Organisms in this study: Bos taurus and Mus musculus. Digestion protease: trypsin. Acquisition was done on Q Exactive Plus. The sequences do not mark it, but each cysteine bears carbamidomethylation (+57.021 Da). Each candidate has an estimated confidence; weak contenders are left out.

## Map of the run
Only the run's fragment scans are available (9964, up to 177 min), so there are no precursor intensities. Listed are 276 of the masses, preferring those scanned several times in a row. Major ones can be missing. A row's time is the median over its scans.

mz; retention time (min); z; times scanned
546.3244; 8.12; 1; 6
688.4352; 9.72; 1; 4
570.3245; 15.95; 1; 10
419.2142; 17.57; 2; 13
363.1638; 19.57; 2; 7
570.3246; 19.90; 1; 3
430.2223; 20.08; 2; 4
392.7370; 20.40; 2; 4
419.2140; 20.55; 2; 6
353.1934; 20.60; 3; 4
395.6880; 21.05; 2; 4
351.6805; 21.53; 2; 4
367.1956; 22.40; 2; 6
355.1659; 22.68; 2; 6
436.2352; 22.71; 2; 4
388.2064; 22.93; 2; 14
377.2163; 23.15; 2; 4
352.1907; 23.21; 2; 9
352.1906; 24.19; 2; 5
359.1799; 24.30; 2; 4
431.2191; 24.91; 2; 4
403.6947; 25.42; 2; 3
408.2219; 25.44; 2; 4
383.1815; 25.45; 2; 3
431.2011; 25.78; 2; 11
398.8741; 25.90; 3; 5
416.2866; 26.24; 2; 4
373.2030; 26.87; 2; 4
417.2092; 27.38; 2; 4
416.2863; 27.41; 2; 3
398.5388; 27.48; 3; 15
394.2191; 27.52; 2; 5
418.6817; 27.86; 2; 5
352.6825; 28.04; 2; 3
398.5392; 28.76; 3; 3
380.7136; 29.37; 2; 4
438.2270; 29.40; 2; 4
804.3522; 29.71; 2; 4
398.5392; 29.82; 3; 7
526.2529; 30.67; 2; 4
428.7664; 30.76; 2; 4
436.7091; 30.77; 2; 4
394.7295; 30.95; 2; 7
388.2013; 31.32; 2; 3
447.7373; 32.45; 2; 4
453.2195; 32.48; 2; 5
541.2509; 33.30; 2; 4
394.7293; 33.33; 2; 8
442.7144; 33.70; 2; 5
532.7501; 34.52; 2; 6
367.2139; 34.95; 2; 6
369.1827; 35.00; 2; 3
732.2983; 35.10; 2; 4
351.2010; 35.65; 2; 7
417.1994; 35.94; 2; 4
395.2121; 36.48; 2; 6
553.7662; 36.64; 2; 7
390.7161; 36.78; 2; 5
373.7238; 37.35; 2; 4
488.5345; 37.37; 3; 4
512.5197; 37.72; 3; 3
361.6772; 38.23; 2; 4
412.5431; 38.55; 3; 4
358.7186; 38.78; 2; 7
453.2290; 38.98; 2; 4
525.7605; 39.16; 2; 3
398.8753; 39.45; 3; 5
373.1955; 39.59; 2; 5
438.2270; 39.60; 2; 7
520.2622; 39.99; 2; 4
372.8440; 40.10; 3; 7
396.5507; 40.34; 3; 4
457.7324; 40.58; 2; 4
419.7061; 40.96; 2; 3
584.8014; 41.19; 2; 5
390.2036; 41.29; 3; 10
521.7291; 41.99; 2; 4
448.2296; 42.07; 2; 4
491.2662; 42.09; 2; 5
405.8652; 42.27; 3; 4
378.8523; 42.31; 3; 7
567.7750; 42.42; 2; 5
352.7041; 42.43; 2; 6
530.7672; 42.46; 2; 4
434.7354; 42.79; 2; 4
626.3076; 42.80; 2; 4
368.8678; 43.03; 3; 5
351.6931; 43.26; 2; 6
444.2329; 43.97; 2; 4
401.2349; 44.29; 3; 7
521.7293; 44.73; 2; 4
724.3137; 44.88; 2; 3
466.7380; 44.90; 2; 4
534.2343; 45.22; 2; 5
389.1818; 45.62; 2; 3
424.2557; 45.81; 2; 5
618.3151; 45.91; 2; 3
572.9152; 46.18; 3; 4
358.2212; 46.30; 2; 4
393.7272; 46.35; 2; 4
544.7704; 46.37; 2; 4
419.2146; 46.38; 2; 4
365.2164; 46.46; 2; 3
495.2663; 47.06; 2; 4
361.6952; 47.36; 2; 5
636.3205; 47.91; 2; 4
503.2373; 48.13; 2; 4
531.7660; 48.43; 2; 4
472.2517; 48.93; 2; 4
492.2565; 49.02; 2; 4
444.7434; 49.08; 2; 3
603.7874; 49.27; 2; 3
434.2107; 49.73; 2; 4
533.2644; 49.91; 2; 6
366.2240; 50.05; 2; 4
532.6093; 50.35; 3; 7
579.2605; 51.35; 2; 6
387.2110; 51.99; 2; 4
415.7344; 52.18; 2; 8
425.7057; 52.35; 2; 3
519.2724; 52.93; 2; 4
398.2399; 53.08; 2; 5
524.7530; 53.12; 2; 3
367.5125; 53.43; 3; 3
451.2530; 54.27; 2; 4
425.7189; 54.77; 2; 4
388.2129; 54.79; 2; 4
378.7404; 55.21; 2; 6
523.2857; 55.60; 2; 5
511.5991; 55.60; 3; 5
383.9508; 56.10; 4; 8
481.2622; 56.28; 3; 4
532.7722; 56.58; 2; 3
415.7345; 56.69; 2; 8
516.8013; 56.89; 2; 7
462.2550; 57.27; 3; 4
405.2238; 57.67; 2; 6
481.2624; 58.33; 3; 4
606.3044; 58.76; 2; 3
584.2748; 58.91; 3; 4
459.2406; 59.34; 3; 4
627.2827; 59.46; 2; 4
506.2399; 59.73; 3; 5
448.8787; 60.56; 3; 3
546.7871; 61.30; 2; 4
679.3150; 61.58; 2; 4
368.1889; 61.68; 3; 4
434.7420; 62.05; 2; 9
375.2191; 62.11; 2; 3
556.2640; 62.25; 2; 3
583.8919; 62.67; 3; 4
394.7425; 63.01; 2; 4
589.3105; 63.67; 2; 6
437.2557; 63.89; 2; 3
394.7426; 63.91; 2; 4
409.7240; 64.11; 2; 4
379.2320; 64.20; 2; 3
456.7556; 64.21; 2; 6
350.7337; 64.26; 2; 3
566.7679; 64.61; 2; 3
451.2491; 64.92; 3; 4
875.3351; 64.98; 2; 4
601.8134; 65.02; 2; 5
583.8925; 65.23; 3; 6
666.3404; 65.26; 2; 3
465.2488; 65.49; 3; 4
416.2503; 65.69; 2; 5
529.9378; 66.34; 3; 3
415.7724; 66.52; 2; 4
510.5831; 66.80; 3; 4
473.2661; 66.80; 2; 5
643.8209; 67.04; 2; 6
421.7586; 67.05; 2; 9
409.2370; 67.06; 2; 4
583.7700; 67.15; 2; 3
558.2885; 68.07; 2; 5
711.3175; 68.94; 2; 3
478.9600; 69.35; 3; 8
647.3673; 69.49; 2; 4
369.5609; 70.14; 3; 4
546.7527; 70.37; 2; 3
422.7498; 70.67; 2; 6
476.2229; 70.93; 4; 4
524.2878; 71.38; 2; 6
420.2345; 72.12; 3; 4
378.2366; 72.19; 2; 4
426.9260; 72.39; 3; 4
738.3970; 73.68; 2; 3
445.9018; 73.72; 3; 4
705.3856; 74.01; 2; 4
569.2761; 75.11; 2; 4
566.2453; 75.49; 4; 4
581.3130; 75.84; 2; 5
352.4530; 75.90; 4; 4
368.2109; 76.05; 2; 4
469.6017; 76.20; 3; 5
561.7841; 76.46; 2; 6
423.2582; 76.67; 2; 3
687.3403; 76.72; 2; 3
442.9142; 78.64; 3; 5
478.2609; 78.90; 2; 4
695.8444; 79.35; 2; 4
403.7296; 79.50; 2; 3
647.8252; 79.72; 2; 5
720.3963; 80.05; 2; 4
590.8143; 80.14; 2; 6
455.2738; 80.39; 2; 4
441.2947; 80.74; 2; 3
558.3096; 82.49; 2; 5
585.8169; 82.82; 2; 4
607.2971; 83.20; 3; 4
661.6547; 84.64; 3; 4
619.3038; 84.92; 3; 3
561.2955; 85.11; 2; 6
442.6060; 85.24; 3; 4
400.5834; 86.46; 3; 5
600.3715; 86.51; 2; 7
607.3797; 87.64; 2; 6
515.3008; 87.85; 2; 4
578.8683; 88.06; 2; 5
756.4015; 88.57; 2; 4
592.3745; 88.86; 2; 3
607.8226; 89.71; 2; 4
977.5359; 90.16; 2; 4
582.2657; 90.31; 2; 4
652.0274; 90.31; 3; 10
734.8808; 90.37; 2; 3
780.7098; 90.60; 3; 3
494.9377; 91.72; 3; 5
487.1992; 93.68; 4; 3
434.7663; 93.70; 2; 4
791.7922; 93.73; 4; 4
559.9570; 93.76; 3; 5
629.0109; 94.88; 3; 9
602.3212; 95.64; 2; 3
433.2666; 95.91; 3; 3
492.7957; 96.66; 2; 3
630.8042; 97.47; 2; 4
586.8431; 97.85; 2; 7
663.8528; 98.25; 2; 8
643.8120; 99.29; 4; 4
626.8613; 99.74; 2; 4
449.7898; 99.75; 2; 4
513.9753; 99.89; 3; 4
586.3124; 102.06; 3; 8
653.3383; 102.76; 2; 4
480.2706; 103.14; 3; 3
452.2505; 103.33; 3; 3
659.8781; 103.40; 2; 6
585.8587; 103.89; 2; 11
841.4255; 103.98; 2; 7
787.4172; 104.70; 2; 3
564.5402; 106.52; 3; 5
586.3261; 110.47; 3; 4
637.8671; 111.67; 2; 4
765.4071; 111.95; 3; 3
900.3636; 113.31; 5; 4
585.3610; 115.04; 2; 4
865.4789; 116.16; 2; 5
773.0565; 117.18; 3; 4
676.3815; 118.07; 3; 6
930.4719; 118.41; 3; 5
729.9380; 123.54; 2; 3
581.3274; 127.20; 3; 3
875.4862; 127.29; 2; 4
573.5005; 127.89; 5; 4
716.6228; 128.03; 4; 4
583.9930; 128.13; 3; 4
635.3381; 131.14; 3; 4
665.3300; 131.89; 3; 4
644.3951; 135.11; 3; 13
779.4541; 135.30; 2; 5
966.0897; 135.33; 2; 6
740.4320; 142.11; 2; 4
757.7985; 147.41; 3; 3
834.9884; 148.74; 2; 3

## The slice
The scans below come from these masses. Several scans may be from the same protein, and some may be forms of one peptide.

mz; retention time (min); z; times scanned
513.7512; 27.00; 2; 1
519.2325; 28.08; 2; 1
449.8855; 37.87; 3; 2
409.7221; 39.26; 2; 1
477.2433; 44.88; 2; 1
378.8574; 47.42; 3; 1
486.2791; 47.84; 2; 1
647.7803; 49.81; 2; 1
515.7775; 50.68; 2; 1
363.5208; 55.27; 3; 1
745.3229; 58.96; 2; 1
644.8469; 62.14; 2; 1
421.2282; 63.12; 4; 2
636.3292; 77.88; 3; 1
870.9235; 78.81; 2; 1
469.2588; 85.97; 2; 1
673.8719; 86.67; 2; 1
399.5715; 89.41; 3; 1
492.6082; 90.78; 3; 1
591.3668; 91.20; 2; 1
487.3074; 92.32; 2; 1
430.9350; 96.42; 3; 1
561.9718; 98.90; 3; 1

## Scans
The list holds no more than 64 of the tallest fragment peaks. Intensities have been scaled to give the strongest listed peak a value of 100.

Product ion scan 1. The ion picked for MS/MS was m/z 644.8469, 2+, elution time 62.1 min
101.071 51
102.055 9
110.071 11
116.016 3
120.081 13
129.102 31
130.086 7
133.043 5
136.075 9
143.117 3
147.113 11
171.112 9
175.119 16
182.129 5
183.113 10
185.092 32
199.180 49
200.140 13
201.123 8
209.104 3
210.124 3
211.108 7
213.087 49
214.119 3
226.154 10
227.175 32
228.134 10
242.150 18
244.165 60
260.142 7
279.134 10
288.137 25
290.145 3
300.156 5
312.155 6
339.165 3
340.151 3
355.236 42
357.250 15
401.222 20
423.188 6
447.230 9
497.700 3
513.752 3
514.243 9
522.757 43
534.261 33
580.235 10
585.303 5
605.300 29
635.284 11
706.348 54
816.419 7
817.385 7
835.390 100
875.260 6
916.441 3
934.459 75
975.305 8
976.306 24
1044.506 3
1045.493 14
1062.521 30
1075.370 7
Peaks accounted for: y1+ +R at 175.119; y4+ +NSA at 447.230; y5+ +S at 534.261; y6+ +A at 605.300; y7+ +T at 706.348; y8+ +E at 835.390; y9+ +V at 934.459; y10+ +Q at 1062.521; b2+ +LL at 227.175; b3+ +Q at 355.236; y8-H2O+ at 817.385; y9-H2O+ at 916.441; y10-H2O+ at 1044.506; y10-NH3+ at 1045.493; y10-H2O++ at 522.757; a2+ at 199.180; internal QV-CO at 200.140; internal QV at 228.134; internal LQ at 242.150; Q immonium at 101.071; E immonium at 102.055
Leading candidate: LLQVETASNSAR [99%]
Source protein: Nuclear mitotic apparatus protein 1 (Numa1, E9Q7G0)

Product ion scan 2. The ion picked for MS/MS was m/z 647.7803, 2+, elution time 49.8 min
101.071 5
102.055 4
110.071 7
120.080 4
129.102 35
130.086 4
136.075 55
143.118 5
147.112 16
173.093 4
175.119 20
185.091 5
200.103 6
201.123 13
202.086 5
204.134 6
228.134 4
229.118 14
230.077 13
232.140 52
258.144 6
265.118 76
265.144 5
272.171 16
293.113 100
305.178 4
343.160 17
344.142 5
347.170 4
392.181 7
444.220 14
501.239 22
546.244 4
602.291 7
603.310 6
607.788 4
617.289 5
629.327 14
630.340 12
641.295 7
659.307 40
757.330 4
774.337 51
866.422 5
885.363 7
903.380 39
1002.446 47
Peaks accounted for: y1+ +R at 175.119; y2+ +G at 232.140; y3+ +N(deam) at 347.170; y4+ +P at 444.220; y5+ +G at 501.239; y6+ +T at 602.291; y7+ +G at 659.307; y8+ +D at 774.337; y9+ +E at 903.380; y10+ +V at 1002.446; b2+ +YE at 293.113; b3+ +V at 392.181; y7-H2O+ at 641.295; y9-H2O+ at 885.363; a2+ at 265.118; internal EV-CO at 201.123; internal EV at 229.118; internal VED at 344.142; E immonium at 102.055; Y immonium at 136.075
Leading candidate: YEVEDGTGPN(deam)GR [99%]
Source protein: Laminin subunit alpha-3 (Lama3, Q61789)

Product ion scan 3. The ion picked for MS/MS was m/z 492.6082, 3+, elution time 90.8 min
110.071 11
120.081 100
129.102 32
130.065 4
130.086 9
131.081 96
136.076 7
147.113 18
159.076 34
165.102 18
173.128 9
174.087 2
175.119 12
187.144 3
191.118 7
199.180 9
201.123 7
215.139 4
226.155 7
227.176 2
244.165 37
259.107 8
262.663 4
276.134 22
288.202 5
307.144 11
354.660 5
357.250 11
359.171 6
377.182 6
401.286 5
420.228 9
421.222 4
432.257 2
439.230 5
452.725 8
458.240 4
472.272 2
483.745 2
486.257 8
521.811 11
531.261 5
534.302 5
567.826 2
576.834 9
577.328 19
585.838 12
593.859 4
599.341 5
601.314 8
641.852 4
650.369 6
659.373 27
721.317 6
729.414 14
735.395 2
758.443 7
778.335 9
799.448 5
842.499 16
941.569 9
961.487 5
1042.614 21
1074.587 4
Peaks accounted for: y1+ +K at 147.113; y2+ +P at 244.165; y3+ +L at 357.250; y4+ +D at 472.272; y5+ +E at 601.314; y6+ +K at 729.414; y7+ +I at 842.499; y8+ +V at 941.569; y9+ +T at 1042.614; y9++ at 521.811; y10++ +Q at 585.838; y11++ +F at 659.373; b2+ +SA at 159.076; y1-H2O+ at 129.102; y1-NH3+ at 130.086; y2-H2O+ at 226.155; y10-H2O++ at 576.834; y10-NH3++ at 577.328; y11-H2O++ at 650.369; a2+ at 131.081; internal TV-CO at 173.128; internal TV at 201.123; internal FQ at 276.134; internal FQT-H2O at 359.171; internal FQT at 377.182; internal IKED at 486.257; F immonium at 120.081
Leading candidate: SAFQTVIKEDLPK [99%]
Source protein: Laminin subunit alpha-3 (Lama3, Q61789)

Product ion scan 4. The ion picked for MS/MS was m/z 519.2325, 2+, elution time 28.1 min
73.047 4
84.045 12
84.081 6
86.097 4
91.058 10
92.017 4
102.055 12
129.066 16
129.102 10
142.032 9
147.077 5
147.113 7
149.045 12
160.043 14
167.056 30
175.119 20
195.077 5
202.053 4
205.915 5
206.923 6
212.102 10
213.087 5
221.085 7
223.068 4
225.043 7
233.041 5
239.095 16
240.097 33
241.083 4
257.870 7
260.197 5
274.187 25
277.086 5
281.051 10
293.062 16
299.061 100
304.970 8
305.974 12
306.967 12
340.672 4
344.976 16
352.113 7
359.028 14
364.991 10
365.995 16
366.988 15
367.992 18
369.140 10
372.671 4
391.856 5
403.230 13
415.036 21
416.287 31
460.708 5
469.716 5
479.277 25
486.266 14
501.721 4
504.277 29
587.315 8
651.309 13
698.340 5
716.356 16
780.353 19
Peaks accounted for: y1+ +R at 175.119; y2+ +V at 274.187; y3+ +E at 403.230; y4+ +T at 504.277; y5+ +M(ox) at 651.309; y6+ +E at 780.353; y4-H2O+ at 486.266; y5-CH4SO+ at 587.315; y6-CH4SO+ at 716.356; b2-H2O+ at 240.097; b2-NH3+ at 241.083; b3-H2O+ at 369.140; a1+ at 102.055; E-H2O immonium at 84.045
Leading candidate: EQEM(ox)TEVR [99%]
Source protein: Lamin-B2 (Lmnb2, P21619)

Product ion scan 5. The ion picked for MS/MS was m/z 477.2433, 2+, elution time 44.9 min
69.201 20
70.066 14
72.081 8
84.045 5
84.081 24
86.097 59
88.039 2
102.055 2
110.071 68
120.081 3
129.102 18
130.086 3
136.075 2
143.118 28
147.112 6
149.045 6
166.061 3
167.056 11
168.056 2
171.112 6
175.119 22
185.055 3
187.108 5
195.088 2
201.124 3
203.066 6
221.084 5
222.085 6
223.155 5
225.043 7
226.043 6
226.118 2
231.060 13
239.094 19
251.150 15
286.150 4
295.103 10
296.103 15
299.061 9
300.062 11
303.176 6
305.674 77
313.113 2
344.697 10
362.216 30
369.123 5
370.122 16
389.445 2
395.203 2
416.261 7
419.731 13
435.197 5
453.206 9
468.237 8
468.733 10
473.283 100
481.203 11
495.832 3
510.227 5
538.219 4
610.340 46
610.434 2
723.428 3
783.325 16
Peaks accounted for: y1+ +R at 175.119; y2+ +Q at 303.176; y3+ +I at 416.261; y4+ +G at 473.283; y5+ +H at 610.340; y5++ at 305.674; y6+ +L at 723.428; y6++ at 362.216; y7++ +D at 419.731; b2+ +DD at 231.060; b4+ +LH at 481.203; b5+ +G at 538.219; y2-NH3+ at 286.150; a1+ at 88.039; a2+ at 203.066; a4+ at 453.206; a5+ at 510.227; parent-H2O++ at 468.237; parent-NH3++ at 468.733; internal GI-CO at 143.118; internal GI at 171.112; internal HG at 195.088; internal LH-CO at 223.155; internal LH at 251.150; Q-NH3 immonium at 84.045; L/I immonium at 86.097; H immonium at 110.071
Leading candidate: DDLHGIQR [99%]
Source protein: Laminin subunit alpha-3 (Lama3, Q61789)

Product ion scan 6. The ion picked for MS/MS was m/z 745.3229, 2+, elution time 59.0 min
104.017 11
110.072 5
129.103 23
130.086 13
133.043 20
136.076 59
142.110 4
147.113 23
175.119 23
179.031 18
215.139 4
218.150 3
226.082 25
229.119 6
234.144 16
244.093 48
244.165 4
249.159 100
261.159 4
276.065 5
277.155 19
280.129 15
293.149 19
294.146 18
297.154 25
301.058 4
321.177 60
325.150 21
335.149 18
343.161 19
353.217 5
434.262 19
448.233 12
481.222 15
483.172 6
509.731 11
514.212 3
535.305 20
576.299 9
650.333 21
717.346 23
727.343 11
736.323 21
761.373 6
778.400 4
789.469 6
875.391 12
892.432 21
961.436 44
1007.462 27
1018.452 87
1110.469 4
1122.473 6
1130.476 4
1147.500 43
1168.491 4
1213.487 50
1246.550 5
Peaks accounted for: y1+ +R at 175.119; y2+ +C at 335.149; y3+ +L at 448.233; y4+ +Q at 576.299; y5+ +C at 736.323; y7+ +PQ at 961.436; y7++ at 481.222; y8+ +G at 1018.452; y8++ at 509.731; y9+ +E at 1147.500; b2+ +EN at 244.093; b3+ +V at 343.161; y9-NH3+ at 1130.476; b2-H2O+ at 226.082; b3-H2O+ at 325.150; C(cam) immonium at 133.043
Leading candidate: ENVEGPQCQLCR [90%]
Source protein: Laminin subunit alpha-3 (Lama3, Q61789)

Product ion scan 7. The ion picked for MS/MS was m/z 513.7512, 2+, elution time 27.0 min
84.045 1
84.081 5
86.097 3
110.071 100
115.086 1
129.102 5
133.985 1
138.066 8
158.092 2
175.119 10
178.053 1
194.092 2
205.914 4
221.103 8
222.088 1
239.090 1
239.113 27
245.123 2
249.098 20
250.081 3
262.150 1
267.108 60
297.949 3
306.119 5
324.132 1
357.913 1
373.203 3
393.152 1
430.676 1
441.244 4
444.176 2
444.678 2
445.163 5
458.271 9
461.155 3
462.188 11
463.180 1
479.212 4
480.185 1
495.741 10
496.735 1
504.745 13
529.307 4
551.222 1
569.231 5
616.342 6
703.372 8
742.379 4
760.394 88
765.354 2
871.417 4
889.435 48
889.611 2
Peaks accounted for: y1+ +R at 175.119; y2+ +S at 262.150; y4+ +PV at 458.271; y5+ +A at 529.307; y6+ +S at 616.342; y7+ +S at 703.372; y8+ +G at 760.394; y9+ +E at 889.435; b2+ +HE at 267.108; b3+ +G at 324.132; b6+ +SSA at 569.231; b8+ +PV at 765.354; y1-NH3+ at 158.092; y2-NH3+ at 245.123; y4-NH3+ at 441.244; y8-H2O+ at 742.379; y9-H2O+ at 871.417; b2-H2O+ at 249.098; b3-H2O+ at 306.119; b4-H2O+ at 393.152; b5-H2O+ at 480.185; b6-H2O+ at 551.222; a2+ at 239.113; parent-H2O++ at 504.745; E-H2O immonium at 84.045; H immonium at 110.071
Leading candidate: HEGSSAPVSR [99%]
Source protein: Laminin subunit alpha-3 (Lama3, Q61789)

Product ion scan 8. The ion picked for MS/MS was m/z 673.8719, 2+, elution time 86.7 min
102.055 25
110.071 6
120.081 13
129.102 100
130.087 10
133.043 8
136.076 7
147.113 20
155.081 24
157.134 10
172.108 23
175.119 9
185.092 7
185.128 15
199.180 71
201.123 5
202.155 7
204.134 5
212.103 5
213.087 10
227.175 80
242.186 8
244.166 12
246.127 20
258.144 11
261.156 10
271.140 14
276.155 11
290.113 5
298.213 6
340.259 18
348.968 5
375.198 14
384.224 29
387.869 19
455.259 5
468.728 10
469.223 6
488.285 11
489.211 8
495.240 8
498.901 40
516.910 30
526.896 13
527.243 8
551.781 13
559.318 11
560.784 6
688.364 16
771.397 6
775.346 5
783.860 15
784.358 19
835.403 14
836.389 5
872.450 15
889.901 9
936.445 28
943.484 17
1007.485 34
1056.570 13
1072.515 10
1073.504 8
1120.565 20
Peaks accounted for: y1+ +K at 147.113; y2+ +G at 204.134; y3+ +G at 261.156; y4+ +N at 375.198; y5+ +L at 488.285; y6+ +A at 559.318; y7+ +E at 688.364; y8+ +M(ox) at 835.403; y9+ +T at 936.445; y9++ at 468.728; y10+ +A at 1007.485; y11+ +L at 1120.565; y11++ at 560.784; b2+ +LL at 227.175; b3+ +L at 340.259; y1-H2O+ at 129.102; y1-NH3+ at 130.087; y8-CH4SO+ at 771.397; y9-CH4SO+ at 872.450; y10-CH4SO+ at 943.484; y10-H2O++ at 495.240; y11-CH4SO+ at 1056.570; y11-H2O++ at 551.781; a2+ at 199.180; internal LLA at 298.213; E immonium at 102.055
Leading candidate: LLLATM(ox)EALNGGK [99%]
Source protein: Aldehyde dehydrogenase 1A1 (Aldh1a1, P24549)

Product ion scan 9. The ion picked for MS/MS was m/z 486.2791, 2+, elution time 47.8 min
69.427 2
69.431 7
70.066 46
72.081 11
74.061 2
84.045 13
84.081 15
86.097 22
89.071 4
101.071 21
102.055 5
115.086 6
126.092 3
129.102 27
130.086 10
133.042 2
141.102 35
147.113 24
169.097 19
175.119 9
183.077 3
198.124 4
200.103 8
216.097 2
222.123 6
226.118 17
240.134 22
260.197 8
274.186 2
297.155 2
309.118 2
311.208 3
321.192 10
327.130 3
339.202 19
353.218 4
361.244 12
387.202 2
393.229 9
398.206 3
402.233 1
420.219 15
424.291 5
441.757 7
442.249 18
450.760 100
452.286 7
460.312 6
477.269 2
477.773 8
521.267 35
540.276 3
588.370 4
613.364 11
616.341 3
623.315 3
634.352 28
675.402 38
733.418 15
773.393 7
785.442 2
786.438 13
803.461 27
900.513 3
Peaks accounted for: y1+ +K at 147.113; y2+ +L at 260.197; y3+ +T at 361.244; y4+ +V at 460.312; y5+ +Q at 588.370; y6+ +S at 675.402; y7+ +Q at 803.461; y7++ at 402.233; y8+ +P at 900.513; y8++ at 450.760; b2+ +AP at 169.097; b3+ +Q at 297.155; y1-H2O+ at 129.102; y1-NH3+ at 130.086; y7-H2O+ at 785.442; y7-NH3+ at 786.438; y7-H2O++ at 393.229; y8-H2O++ at 441.757; y8-NH3++ at 442.249; a2+ at 141.102; parent-H2O++ at 477.269; internal PQ-CO at 198.124; internal QS at 216.097; internal PQ at 226.118; internal PQSQV at 540.276; P immonium at 70.066; V immonium at 72.081; T immonium at 74.061; Q-NH3 immonium at 84.045; K-NH3 immonium at 84.081; L/I immonium at 86.097; Q immonium at 101.071
Leading candidate: APQSQVTLK [99%]
Source protein: Laminin subunit alpha-3 (Lama3, Q61789)

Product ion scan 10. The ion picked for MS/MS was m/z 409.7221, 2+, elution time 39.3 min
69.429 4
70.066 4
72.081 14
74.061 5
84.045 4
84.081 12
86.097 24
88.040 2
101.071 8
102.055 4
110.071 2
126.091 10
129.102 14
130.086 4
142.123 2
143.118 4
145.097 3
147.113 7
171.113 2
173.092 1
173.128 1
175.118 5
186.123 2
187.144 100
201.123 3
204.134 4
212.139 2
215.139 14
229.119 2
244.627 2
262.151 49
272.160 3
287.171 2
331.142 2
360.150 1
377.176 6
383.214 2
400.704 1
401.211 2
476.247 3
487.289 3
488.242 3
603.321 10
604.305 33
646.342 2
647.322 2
Peaks accounted for: y1+ +R at 175.118; y2+ +S at 262.151; y3+ +D at 377.176; y4+ +V at 476.247; y5+ +Q at 604.305; b2+ +TL at 215.139; y3-NH3+ at 360.150; a1+ at 74.061; a2+ at 187.144; parent-NH3++ at 401.211; V immonium at 72.081; Q-NH3 immonium at 84.045; L/I immonium at 86.097; D immonium at 88.040; Q immonium at 101.071
Leading candidate: TLQVDSR [75%] or none of these [25%]
Source protein: Protein bassoon (Bsn, O88737), if the peptide is right

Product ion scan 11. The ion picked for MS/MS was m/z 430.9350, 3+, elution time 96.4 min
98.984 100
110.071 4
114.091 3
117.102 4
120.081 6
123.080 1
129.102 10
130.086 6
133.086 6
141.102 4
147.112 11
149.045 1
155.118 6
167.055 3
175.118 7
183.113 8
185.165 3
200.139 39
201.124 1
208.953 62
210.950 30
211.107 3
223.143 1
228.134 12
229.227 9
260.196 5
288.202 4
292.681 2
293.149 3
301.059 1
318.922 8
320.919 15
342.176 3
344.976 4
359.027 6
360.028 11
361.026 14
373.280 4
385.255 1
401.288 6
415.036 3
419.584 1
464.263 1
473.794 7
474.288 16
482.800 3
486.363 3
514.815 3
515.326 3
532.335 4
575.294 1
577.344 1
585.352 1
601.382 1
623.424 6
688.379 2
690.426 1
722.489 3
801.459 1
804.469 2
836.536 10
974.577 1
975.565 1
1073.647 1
Peaks accounted for: y1+ +K at 147.112; y2+ +L at 260.196; y3+ +L at 373.280; y4+ +I at 486.363; y5+ +H at 623.424; y6+ +V at 722.489; y7+ +N at 836.536; y8++ +Q at 482.800; y9++ +V at 532.335; b2+ +NI at 228.134; y1-H2O+ at 129.102; y1-NH3+ at 130.086; y8-NH3++ at 474.288; b2-NH3+ at 211.107; a2+ at 200.139; internal VQN at 342.176; internal NVHI at 464.263; H immonium at 110.071
Leading candidate: NIVQNVHILLK [99%]
Source protein: Laminin subunit alpha-3 (Lama3, Q61789)

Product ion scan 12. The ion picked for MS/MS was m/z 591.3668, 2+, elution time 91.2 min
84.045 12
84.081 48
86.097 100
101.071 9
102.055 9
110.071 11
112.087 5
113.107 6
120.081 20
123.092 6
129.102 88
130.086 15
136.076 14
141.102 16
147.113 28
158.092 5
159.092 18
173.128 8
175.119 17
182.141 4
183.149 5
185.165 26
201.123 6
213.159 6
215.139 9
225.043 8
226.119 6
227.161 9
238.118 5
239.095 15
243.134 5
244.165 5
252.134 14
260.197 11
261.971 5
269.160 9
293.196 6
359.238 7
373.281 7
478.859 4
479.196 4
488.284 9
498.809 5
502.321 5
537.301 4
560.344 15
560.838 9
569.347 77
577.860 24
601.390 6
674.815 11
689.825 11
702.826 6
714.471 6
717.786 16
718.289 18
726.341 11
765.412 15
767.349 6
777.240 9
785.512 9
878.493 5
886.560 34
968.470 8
Peaks accounted for: none
Leading candidate: unassigned

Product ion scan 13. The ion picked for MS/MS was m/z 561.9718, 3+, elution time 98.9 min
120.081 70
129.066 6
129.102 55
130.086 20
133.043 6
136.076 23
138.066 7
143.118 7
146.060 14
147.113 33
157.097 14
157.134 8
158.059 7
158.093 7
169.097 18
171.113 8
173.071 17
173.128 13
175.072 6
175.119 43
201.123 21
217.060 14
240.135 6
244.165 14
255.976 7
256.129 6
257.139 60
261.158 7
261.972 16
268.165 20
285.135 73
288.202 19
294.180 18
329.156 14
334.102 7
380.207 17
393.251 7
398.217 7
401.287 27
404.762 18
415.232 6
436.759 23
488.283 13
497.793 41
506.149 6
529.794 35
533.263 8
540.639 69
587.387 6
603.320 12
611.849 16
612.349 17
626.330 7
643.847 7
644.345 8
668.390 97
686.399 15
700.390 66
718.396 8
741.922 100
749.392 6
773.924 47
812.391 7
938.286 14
Peaks accounted for: y1+ +R at 175.119; y5+ at 603.320; y7++ +LR at 436.759; y9++ +GE at 529.794; y11++ +LD at 643.847; y12++ +L at 700.390; y13++ +F at 773.924; b2+ +HF at 285.135; b3+ +L at 398.217; b5+ +LD at 626.330; b7+ +GE at 812.391; y1-NH3+ at 158.093; y7-CH4SO++ at 404.762; y9-CH4SO++ at 497.793; y11-CH4SO++ at 611.849; y12-CH4SO++ at 668.390; y13-CH4SO++ at 741.922; b3-H2O+ at 380.207; a2+ at 257.139; parent-CH4SO+++ at 540.639; F immonium at 120.081; y11-CH4SO++ 13C at 612.349; y11++ 13C at 644.345
Leading candidate: HFLLDGELRPLAM(ox)R [99%]
Source protein: Laminin subunit alpha-3 (Lama3, Q61789)

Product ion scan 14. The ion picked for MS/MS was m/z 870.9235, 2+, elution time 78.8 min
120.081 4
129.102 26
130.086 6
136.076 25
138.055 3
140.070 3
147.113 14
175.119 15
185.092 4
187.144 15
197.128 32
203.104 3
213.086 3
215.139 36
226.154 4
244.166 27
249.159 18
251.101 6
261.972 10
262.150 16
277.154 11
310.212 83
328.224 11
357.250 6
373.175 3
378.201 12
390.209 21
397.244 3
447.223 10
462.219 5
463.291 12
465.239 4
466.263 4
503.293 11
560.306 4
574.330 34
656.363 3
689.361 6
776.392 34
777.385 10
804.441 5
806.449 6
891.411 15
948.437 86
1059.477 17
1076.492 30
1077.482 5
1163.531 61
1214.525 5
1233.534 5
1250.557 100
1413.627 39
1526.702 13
Peaks accounted for: y1+ +R at 175.119; y2+ +S at 262.150; y3+ +Q at 390.209; y4+ +L at 503.293; y5+ +A at 574.330; y6+ +D at 689.361; y7+ +S at 776.392; y8+ +D at 891.411; y9+ +G at 948.437; y10+ +Q at 1076.492; y11+ +S at 1163.531; y12+ +S at 1250.557; y13+ +Y at 1413.627; y14+ +L at 1526.702; b2+ +IT at 215.139; b3+ +L at 328.224; y10-NH3+ at 1059.477; y12-NH3+ at 1233.534; b2-H2O+ at 197.128; b3-H2O+ at 310.212; b5-H2O+ at 560.306; a2+ at 187.144; internal LY-CO at 249.159; internal YS at 251.101; internal LY at 277.154; internal TLY at 378.201; Y immonium at 136.076
Leading candidate: ITLYSSQGDSDALQSR [99%]
Source protein: Laminin subunit alpha-3 (Lama3, Q61789)

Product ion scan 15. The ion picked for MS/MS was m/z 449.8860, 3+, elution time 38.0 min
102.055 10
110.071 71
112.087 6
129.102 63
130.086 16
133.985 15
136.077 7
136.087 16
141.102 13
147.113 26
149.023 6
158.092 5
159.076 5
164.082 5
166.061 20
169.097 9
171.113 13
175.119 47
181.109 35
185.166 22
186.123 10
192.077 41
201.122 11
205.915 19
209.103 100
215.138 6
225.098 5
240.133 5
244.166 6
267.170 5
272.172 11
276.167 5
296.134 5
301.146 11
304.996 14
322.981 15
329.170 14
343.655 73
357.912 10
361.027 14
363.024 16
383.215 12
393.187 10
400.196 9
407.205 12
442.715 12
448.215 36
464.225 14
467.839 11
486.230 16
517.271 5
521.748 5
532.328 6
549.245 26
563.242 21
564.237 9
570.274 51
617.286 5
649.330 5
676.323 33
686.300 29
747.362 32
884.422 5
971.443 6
Peaks accounted for: y1+ +R at 175.119; y4+ +GSE at 448.215; y5+ +D at 563.242; y6+ +I at 676.323; y7+ +A at 747.362; y8+ +H at 884.422; y8++ at 442.715; y9++ +S at 486.230; y10++ +A at 521.748; y11++ +P at 570.274; b2+ +AH at 209.103; b5+ +PAS at 464.225; b6++ +H at 301.146; y1-NH3+ at 158.092; a2+ at 181.109; internal PA-CO at 141.102; internal AS at 159.076; internal PA at 169.097; internal SH at 225.098; internal ASH at 296.134; internal HPAS at 393.187; E immonium at 102.055; H immonium at 110.071; R-NH3 immonium at 112.087
Leading candidate: AHPASHAIDGSER [99%]
Source protein: Laminin subunit alpha-3 (Lama3, Q61789)

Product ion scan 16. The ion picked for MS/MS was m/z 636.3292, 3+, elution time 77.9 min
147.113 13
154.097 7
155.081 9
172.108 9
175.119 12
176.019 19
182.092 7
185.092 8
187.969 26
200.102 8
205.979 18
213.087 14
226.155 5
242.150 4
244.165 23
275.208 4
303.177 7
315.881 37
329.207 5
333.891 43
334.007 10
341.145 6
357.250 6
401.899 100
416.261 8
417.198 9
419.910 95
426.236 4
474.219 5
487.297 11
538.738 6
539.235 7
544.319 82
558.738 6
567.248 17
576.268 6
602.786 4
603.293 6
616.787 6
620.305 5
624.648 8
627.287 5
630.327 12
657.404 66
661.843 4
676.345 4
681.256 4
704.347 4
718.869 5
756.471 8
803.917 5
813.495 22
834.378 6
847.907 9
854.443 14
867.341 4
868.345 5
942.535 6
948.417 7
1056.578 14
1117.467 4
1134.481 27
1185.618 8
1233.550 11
Peaks accounted for: y1+ +R at 175.119; y2+ +Q at 303.177; y3+ +I at 416.261; y4+ +A at 487.297; y5+ +G at 544.319; y6+ +L at 657.404; y6++ at 329.207; y7+ +V at 756.471; y8+ +G at 813.495; y9+ +E at 942.535; y10+ +N at 1056.578; y11+ +E at 1185.618; y12++ +H at 661.843; y13++ +N at 718.869; y15++ +GI at 803.917; y16++ +T at 854.443; b2+ +QA at 200.102; b2-H2O+ at 182.092; b4-NH3+ at 341.145; b7-H2O+ at 704.347; b8-NH3+ at 834.378; b8-H2O++ at 417.198; b9-NH3+ at 948.417; b9-H2O++ at 474.219; b10-H2O++ at 538.738; b10-NH3++ at 539.235; b11-NH3+ at 1134.481; b11-H2O++ at 567.248; b12-NH3+ at 1233.550; b12-H2O++ at 616.787; a2+ at 172.108; parent-H2O+++ at 630.327; internal IQ at 242.150
Leading candidate: QATGINHENEGVLGAIQR [99%]
Source protein: Laminin subunit alpha-3 (Lama3, Q61789)

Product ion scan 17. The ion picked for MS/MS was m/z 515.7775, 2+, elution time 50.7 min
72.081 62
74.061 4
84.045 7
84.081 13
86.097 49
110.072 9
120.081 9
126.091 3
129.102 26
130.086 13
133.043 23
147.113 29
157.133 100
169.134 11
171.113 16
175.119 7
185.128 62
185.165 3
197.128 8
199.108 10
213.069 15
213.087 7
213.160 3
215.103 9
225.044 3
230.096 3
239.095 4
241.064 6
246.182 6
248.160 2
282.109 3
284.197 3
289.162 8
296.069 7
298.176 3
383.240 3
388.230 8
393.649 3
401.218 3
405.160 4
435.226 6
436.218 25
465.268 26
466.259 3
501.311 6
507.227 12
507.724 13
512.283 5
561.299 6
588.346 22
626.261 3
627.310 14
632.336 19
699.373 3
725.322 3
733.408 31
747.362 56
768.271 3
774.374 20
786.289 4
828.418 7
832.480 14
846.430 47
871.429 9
Peaks accounted for: y1+ +K at 147.113; y2+ +V at 246.182; y5+ +NNS at 561.299; y6+ +A at 632.336; y7+ +D at 747.362; y8+ +V at 846.430; b2+ +AL at 185.128; b3+ +V at 284.197; y1-H2O+ at 129.102; y1-NH3+ at 130.086; y8-H2O+ at 828.418; a2+ at 157.133; internal LV-CO at 185.165; internal LV at 213.160; internal VD at 215.103; V immonium at 72.081; K-NH3 immonium at 84.081; L/I immonium at 86.097
Leading candidate: ALVDANNSVK [90%]
Source protein: Laminin subunit alpha-3 (Lama3, Q61789)

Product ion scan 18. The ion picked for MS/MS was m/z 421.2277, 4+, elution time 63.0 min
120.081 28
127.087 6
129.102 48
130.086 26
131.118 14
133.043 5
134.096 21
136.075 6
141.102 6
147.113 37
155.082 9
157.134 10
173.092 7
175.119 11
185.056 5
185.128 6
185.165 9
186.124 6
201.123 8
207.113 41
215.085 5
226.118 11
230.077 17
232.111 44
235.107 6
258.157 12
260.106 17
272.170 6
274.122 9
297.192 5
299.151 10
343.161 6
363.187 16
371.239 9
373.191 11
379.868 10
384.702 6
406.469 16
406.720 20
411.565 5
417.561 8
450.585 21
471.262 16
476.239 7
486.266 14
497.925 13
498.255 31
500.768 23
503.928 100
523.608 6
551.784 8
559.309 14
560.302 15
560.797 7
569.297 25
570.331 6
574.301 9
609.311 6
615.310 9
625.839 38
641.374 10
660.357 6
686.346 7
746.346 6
Peaks accounted for: none
Leading candidate: unknown

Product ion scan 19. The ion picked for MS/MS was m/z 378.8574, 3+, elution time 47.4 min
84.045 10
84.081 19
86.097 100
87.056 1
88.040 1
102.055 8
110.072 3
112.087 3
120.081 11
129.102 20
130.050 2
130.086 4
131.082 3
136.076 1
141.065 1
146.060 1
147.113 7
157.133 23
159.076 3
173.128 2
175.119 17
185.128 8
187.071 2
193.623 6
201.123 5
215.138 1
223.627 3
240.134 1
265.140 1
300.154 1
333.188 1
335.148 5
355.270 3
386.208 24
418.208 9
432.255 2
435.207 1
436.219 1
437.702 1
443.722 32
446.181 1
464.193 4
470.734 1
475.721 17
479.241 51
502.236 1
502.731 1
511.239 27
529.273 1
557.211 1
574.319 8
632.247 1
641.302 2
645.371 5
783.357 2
Peaks accounted for: y1+ +R at 175.119; y3++ +RD at 223.627; y6++ +LM(ox)E at 418.208; y7++ +D at 475.721; y8++ +A at 511.239; b2+ +LA at 185.128; b3+ +D at 300.154; y6-CH4SO++ at 386.208; y7-CH4SO++ at 443.722; y8-CH4SO++ at 479.241; y8-H2O++ at 502.236; y8-NH3++ at 502.731; a2+ at 157.133; internal AD-CO at 159.076; internal AD at 187.071; E-H2O immonium at 84.045; L/I immonium at 86.097; D immonium at 88.040; E immonium at 102.055; R-NH3 immonium at 112.087
Leading candidate: LADLM(ox)ERDR [95%]
Source protein: Aldehyde dehydrogenase 1A1 (Aldh1a1, P24549) (or a close relative)

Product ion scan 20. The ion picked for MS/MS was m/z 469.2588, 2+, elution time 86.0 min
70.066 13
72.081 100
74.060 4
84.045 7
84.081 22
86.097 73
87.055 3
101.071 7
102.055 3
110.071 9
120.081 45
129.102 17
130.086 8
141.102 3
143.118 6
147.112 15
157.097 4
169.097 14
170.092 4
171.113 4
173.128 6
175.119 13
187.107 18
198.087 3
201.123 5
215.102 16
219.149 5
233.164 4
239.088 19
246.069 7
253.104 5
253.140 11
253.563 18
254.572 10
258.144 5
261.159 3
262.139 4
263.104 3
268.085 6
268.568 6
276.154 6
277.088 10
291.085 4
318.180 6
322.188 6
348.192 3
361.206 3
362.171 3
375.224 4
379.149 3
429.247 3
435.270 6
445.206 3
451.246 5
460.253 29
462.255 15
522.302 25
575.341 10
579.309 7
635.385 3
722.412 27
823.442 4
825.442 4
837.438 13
Peaks accounted for: y1+ +R at 175.119; y2+ +F at 322.188; y3+ +L at 435.270; y4+ +S at 522.302; y5+ +L at 635.385; y6+ +S at 722.412; y4-NH3++ at 253.140; b2-H2O+ at 198.087; a1+ at 101.071; parent-H2O++ at 460.253; internal SLF at 348.192; Q-NH3 immonium at 84.045; L/I immonium at 86.097; F immonium at 120.081
Leading candidate: QSSLSLFR [99%]
Source protein: Laminin subunit alpha-3 (Lama3, Q61789)

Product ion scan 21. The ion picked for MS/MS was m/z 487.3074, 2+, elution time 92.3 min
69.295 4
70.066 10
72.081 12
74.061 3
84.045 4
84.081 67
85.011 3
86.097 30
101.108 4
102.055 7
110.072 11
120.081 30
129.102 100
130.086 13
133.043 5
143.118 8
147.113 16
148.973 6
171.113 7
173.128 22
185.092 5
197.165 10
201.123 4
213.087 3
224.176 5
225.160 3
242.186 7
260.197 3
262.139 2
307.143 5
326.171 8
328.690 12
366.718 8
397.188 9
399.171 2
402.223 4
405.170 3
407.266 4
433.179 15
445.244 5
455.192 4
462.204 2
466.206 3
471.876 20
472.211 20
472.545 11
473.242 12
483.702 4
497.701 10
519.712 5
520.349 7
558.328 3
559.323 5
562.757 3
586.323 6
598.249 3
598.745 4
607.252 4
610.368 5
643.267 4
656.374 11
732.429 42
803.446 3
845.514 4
Peaks accounted for: y1+ +K at 147.113; y2+ +I at 260.197; y3+ +F at 407.266; y4+ +L at 520.349; y6+ +PD at 732.429; y6++ at 366.718; y7+ +L at 845.514; b2+ +KL at 242.186; y1-H2O+ at 129.102; y1-NH3+ at 130.086; b2-H2O+ at 224.176; b2-NH3+ at 225.160; a1+ at 101.108; internal LPD at 326.171; internal PDLF at 473.242; internal PDLFI at 586.323; P immonium at 70.066; K-NH3 immonium at 84.081; L/I immonium at 86.097; F immonium at 120.081
Leading candidate: KLPDLFIK [99%]
Source protein: Laminin subunit alpha-3 (Lama3, Q61789)

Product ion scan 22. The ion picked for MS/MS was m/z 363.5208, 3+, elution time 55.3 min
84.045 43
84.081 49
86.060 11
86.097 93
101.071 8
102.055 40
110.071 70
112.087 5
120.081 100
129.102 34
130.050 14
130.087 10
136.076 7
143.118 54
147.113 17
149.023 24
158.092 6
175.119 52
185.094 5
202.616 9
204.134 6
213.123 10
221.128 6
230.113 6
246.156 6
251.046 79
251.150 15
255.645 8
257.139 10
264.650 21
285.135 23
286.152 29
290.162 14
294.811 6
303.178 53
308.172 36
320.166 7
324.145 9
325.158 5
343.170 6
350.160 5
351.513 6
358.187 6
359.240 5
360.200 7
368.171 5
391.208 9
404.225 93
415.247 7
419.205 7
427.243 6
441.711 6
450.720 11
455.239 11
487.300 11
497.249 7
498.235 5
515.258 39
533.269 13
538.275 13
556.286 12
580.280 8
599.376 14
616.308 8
Peaks accounted for: y1+ +R at 175.119; y2+ +Q at 303.178; y3+ +T at 404.225; y3++ at 202.616; y4+ +E at 533.269; b3+ +GLH at 308.172; b4+ +F at 455.239; b5+ +T at 556.286; b6++ +E at 343.170; y1-NH3+ at 158.092; y2-NH3+ at 286.152; y4-H2O+ at 515.258; y5-H2O+ at 616.308; y7-H2O++ at 450.720; b3-H2O+ at 290.162; b5-H2O+ at 538.275; a2+ at 143.118; a4+ at 427.243; internal TQ at 230.113; internal LH at 251.150; internal HF-CO at 257.139; internal HF at 285.135; E-H2O immonium at 84.045; L/I immonium at 86.097; Q immonium at 101.071; E immonium at 102.055; H immonium at 110.071; R-NH3 immonium at 112.087; F immonium at 120.081
Leading candidate: GLHFTETQR [99%]
Source protein: Laminin subunit alpha-3 (Lama3, Q61789)

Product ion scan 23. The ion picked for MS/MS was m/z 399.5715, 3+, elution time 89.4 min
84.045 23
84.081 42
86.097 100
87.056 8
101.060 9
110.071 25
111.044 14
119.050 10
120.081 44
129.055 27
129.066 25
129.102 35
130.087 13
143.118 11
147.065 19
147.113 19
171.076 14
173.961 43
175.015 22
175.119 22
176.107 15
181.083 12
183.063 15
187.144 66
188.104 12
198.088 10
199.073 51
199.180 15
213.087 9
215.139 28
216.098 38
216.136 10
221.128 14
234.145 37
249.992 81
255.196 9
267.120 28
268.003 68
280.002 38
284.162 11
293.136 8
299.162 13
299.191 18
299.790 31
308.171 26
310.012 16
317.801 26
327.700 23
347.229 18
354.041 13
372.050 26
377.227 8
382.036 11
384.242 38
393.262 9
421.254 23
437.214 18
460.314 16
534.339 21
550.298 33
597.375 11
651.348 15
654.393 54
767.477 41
Peaks accounted for: y1+ +K at 147.113; y2+ +S at 234.145; y3+ +I at 347.229; y4+ +L at 460.314; y5+ +H at 597.375; y5++ at 299.191; y6+ +G at 654.393; y6++ at 327.700; y7+ +L at 767.477; y7++ at 384.242; b2+ +TN at 216.098; y1-H2O+ at 129.102; y1-NH3+ at 130.087; y2-H2O+ at 216.136; b2-H2O+ at 198.088; b2-NH3+ at 199.073; a2+ at 188.104; internal LGH at 308.171; internal LLGH at 421.254; K-NH3 immonium at 84.081; L/I immonium at 86.097; N immonium at 87.056; H immonium at 110.071
Leading candidate: TNTLLGHLISK [99%]
Source protein: Laminin subunit alpha-3 (Lama3, Q61789)

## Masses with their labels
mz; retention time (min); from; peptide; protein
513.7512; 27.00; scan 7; HEGSSAPVSR; Lama3
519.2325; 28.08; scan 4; EQEM(ox)TEVR; Lmnb2
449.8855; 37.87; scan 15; AHPASHAIDGSER; Lama3
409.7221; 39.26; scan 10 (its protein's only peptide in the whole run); TLQVDSR (uncertain); Bsn, if the peptide is right (rests on one peptide)
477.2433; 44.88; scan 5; DDLHGIQR; Lama3
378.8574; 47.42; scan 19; LADLM(ox)ERDR; Aldh1a1 (or a close relative)
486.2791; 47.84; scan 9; APQSQVTLK; Lama3
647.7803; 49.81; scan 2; YEVEDGTGPN(deam)GR; Lama3
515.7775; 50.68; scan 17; ALVDANNSVK; Lama3
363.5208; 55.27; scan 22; GLHFTETQR; Lama3
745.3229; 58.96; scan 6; ENVEGPQCQLCR; Lama3
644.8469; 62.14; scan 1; LLQVETASNSAR; Numa1
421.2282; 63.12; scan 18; no label; -
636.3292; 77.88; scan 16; QATGINHENEGVLGAIQR; Lama3
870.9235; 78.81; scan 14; ITLYSSQGDSDALQSR; Lama3
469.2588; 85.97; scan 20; QSSLSLFR; Lama3
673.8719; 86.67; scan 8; LLLATM(ox)EALNGGK; Aldh1a1
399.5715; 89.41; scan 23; TNTLLGHLISK; Lama3
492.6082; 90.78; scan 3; SAFQTVIKEDLPK; Lama3
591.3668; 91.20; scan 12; no label; -
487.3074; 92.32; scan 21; KLPDLFIK; Lama3
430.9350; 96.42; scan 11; NIVQNVHILLK; Lama3
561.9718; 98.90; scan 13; HFLLDGELRPLAM(ox)R; Lama3

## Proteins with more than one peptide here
- Scans 2, 3, 5, 6, 7, 9, 11, 13, 14, 15, 16, 17, 20, 21, 22 and 23: 16 peptides of Laminin subunit alpha-3 (Lama3, Q61789). These scans cover residues 110-122, 262-272, 728-739, 776-783, 800-815, 912-925, 1107-1115, 1425-1436, 1591-1600, 1617-1625, 1936-1946, 2048-2065, 2199-2211, 2267-2274, 2327-2336 and 2341-2348 of its 3330 residues.
- Scans 8 and 19: 2 peptides of Aldehyde dehydrogenase 1A1 (Aldh1a1, P24549). These scans cover residues 92-113 of its 501 residues. 1 of the peptides could also come from a close relative.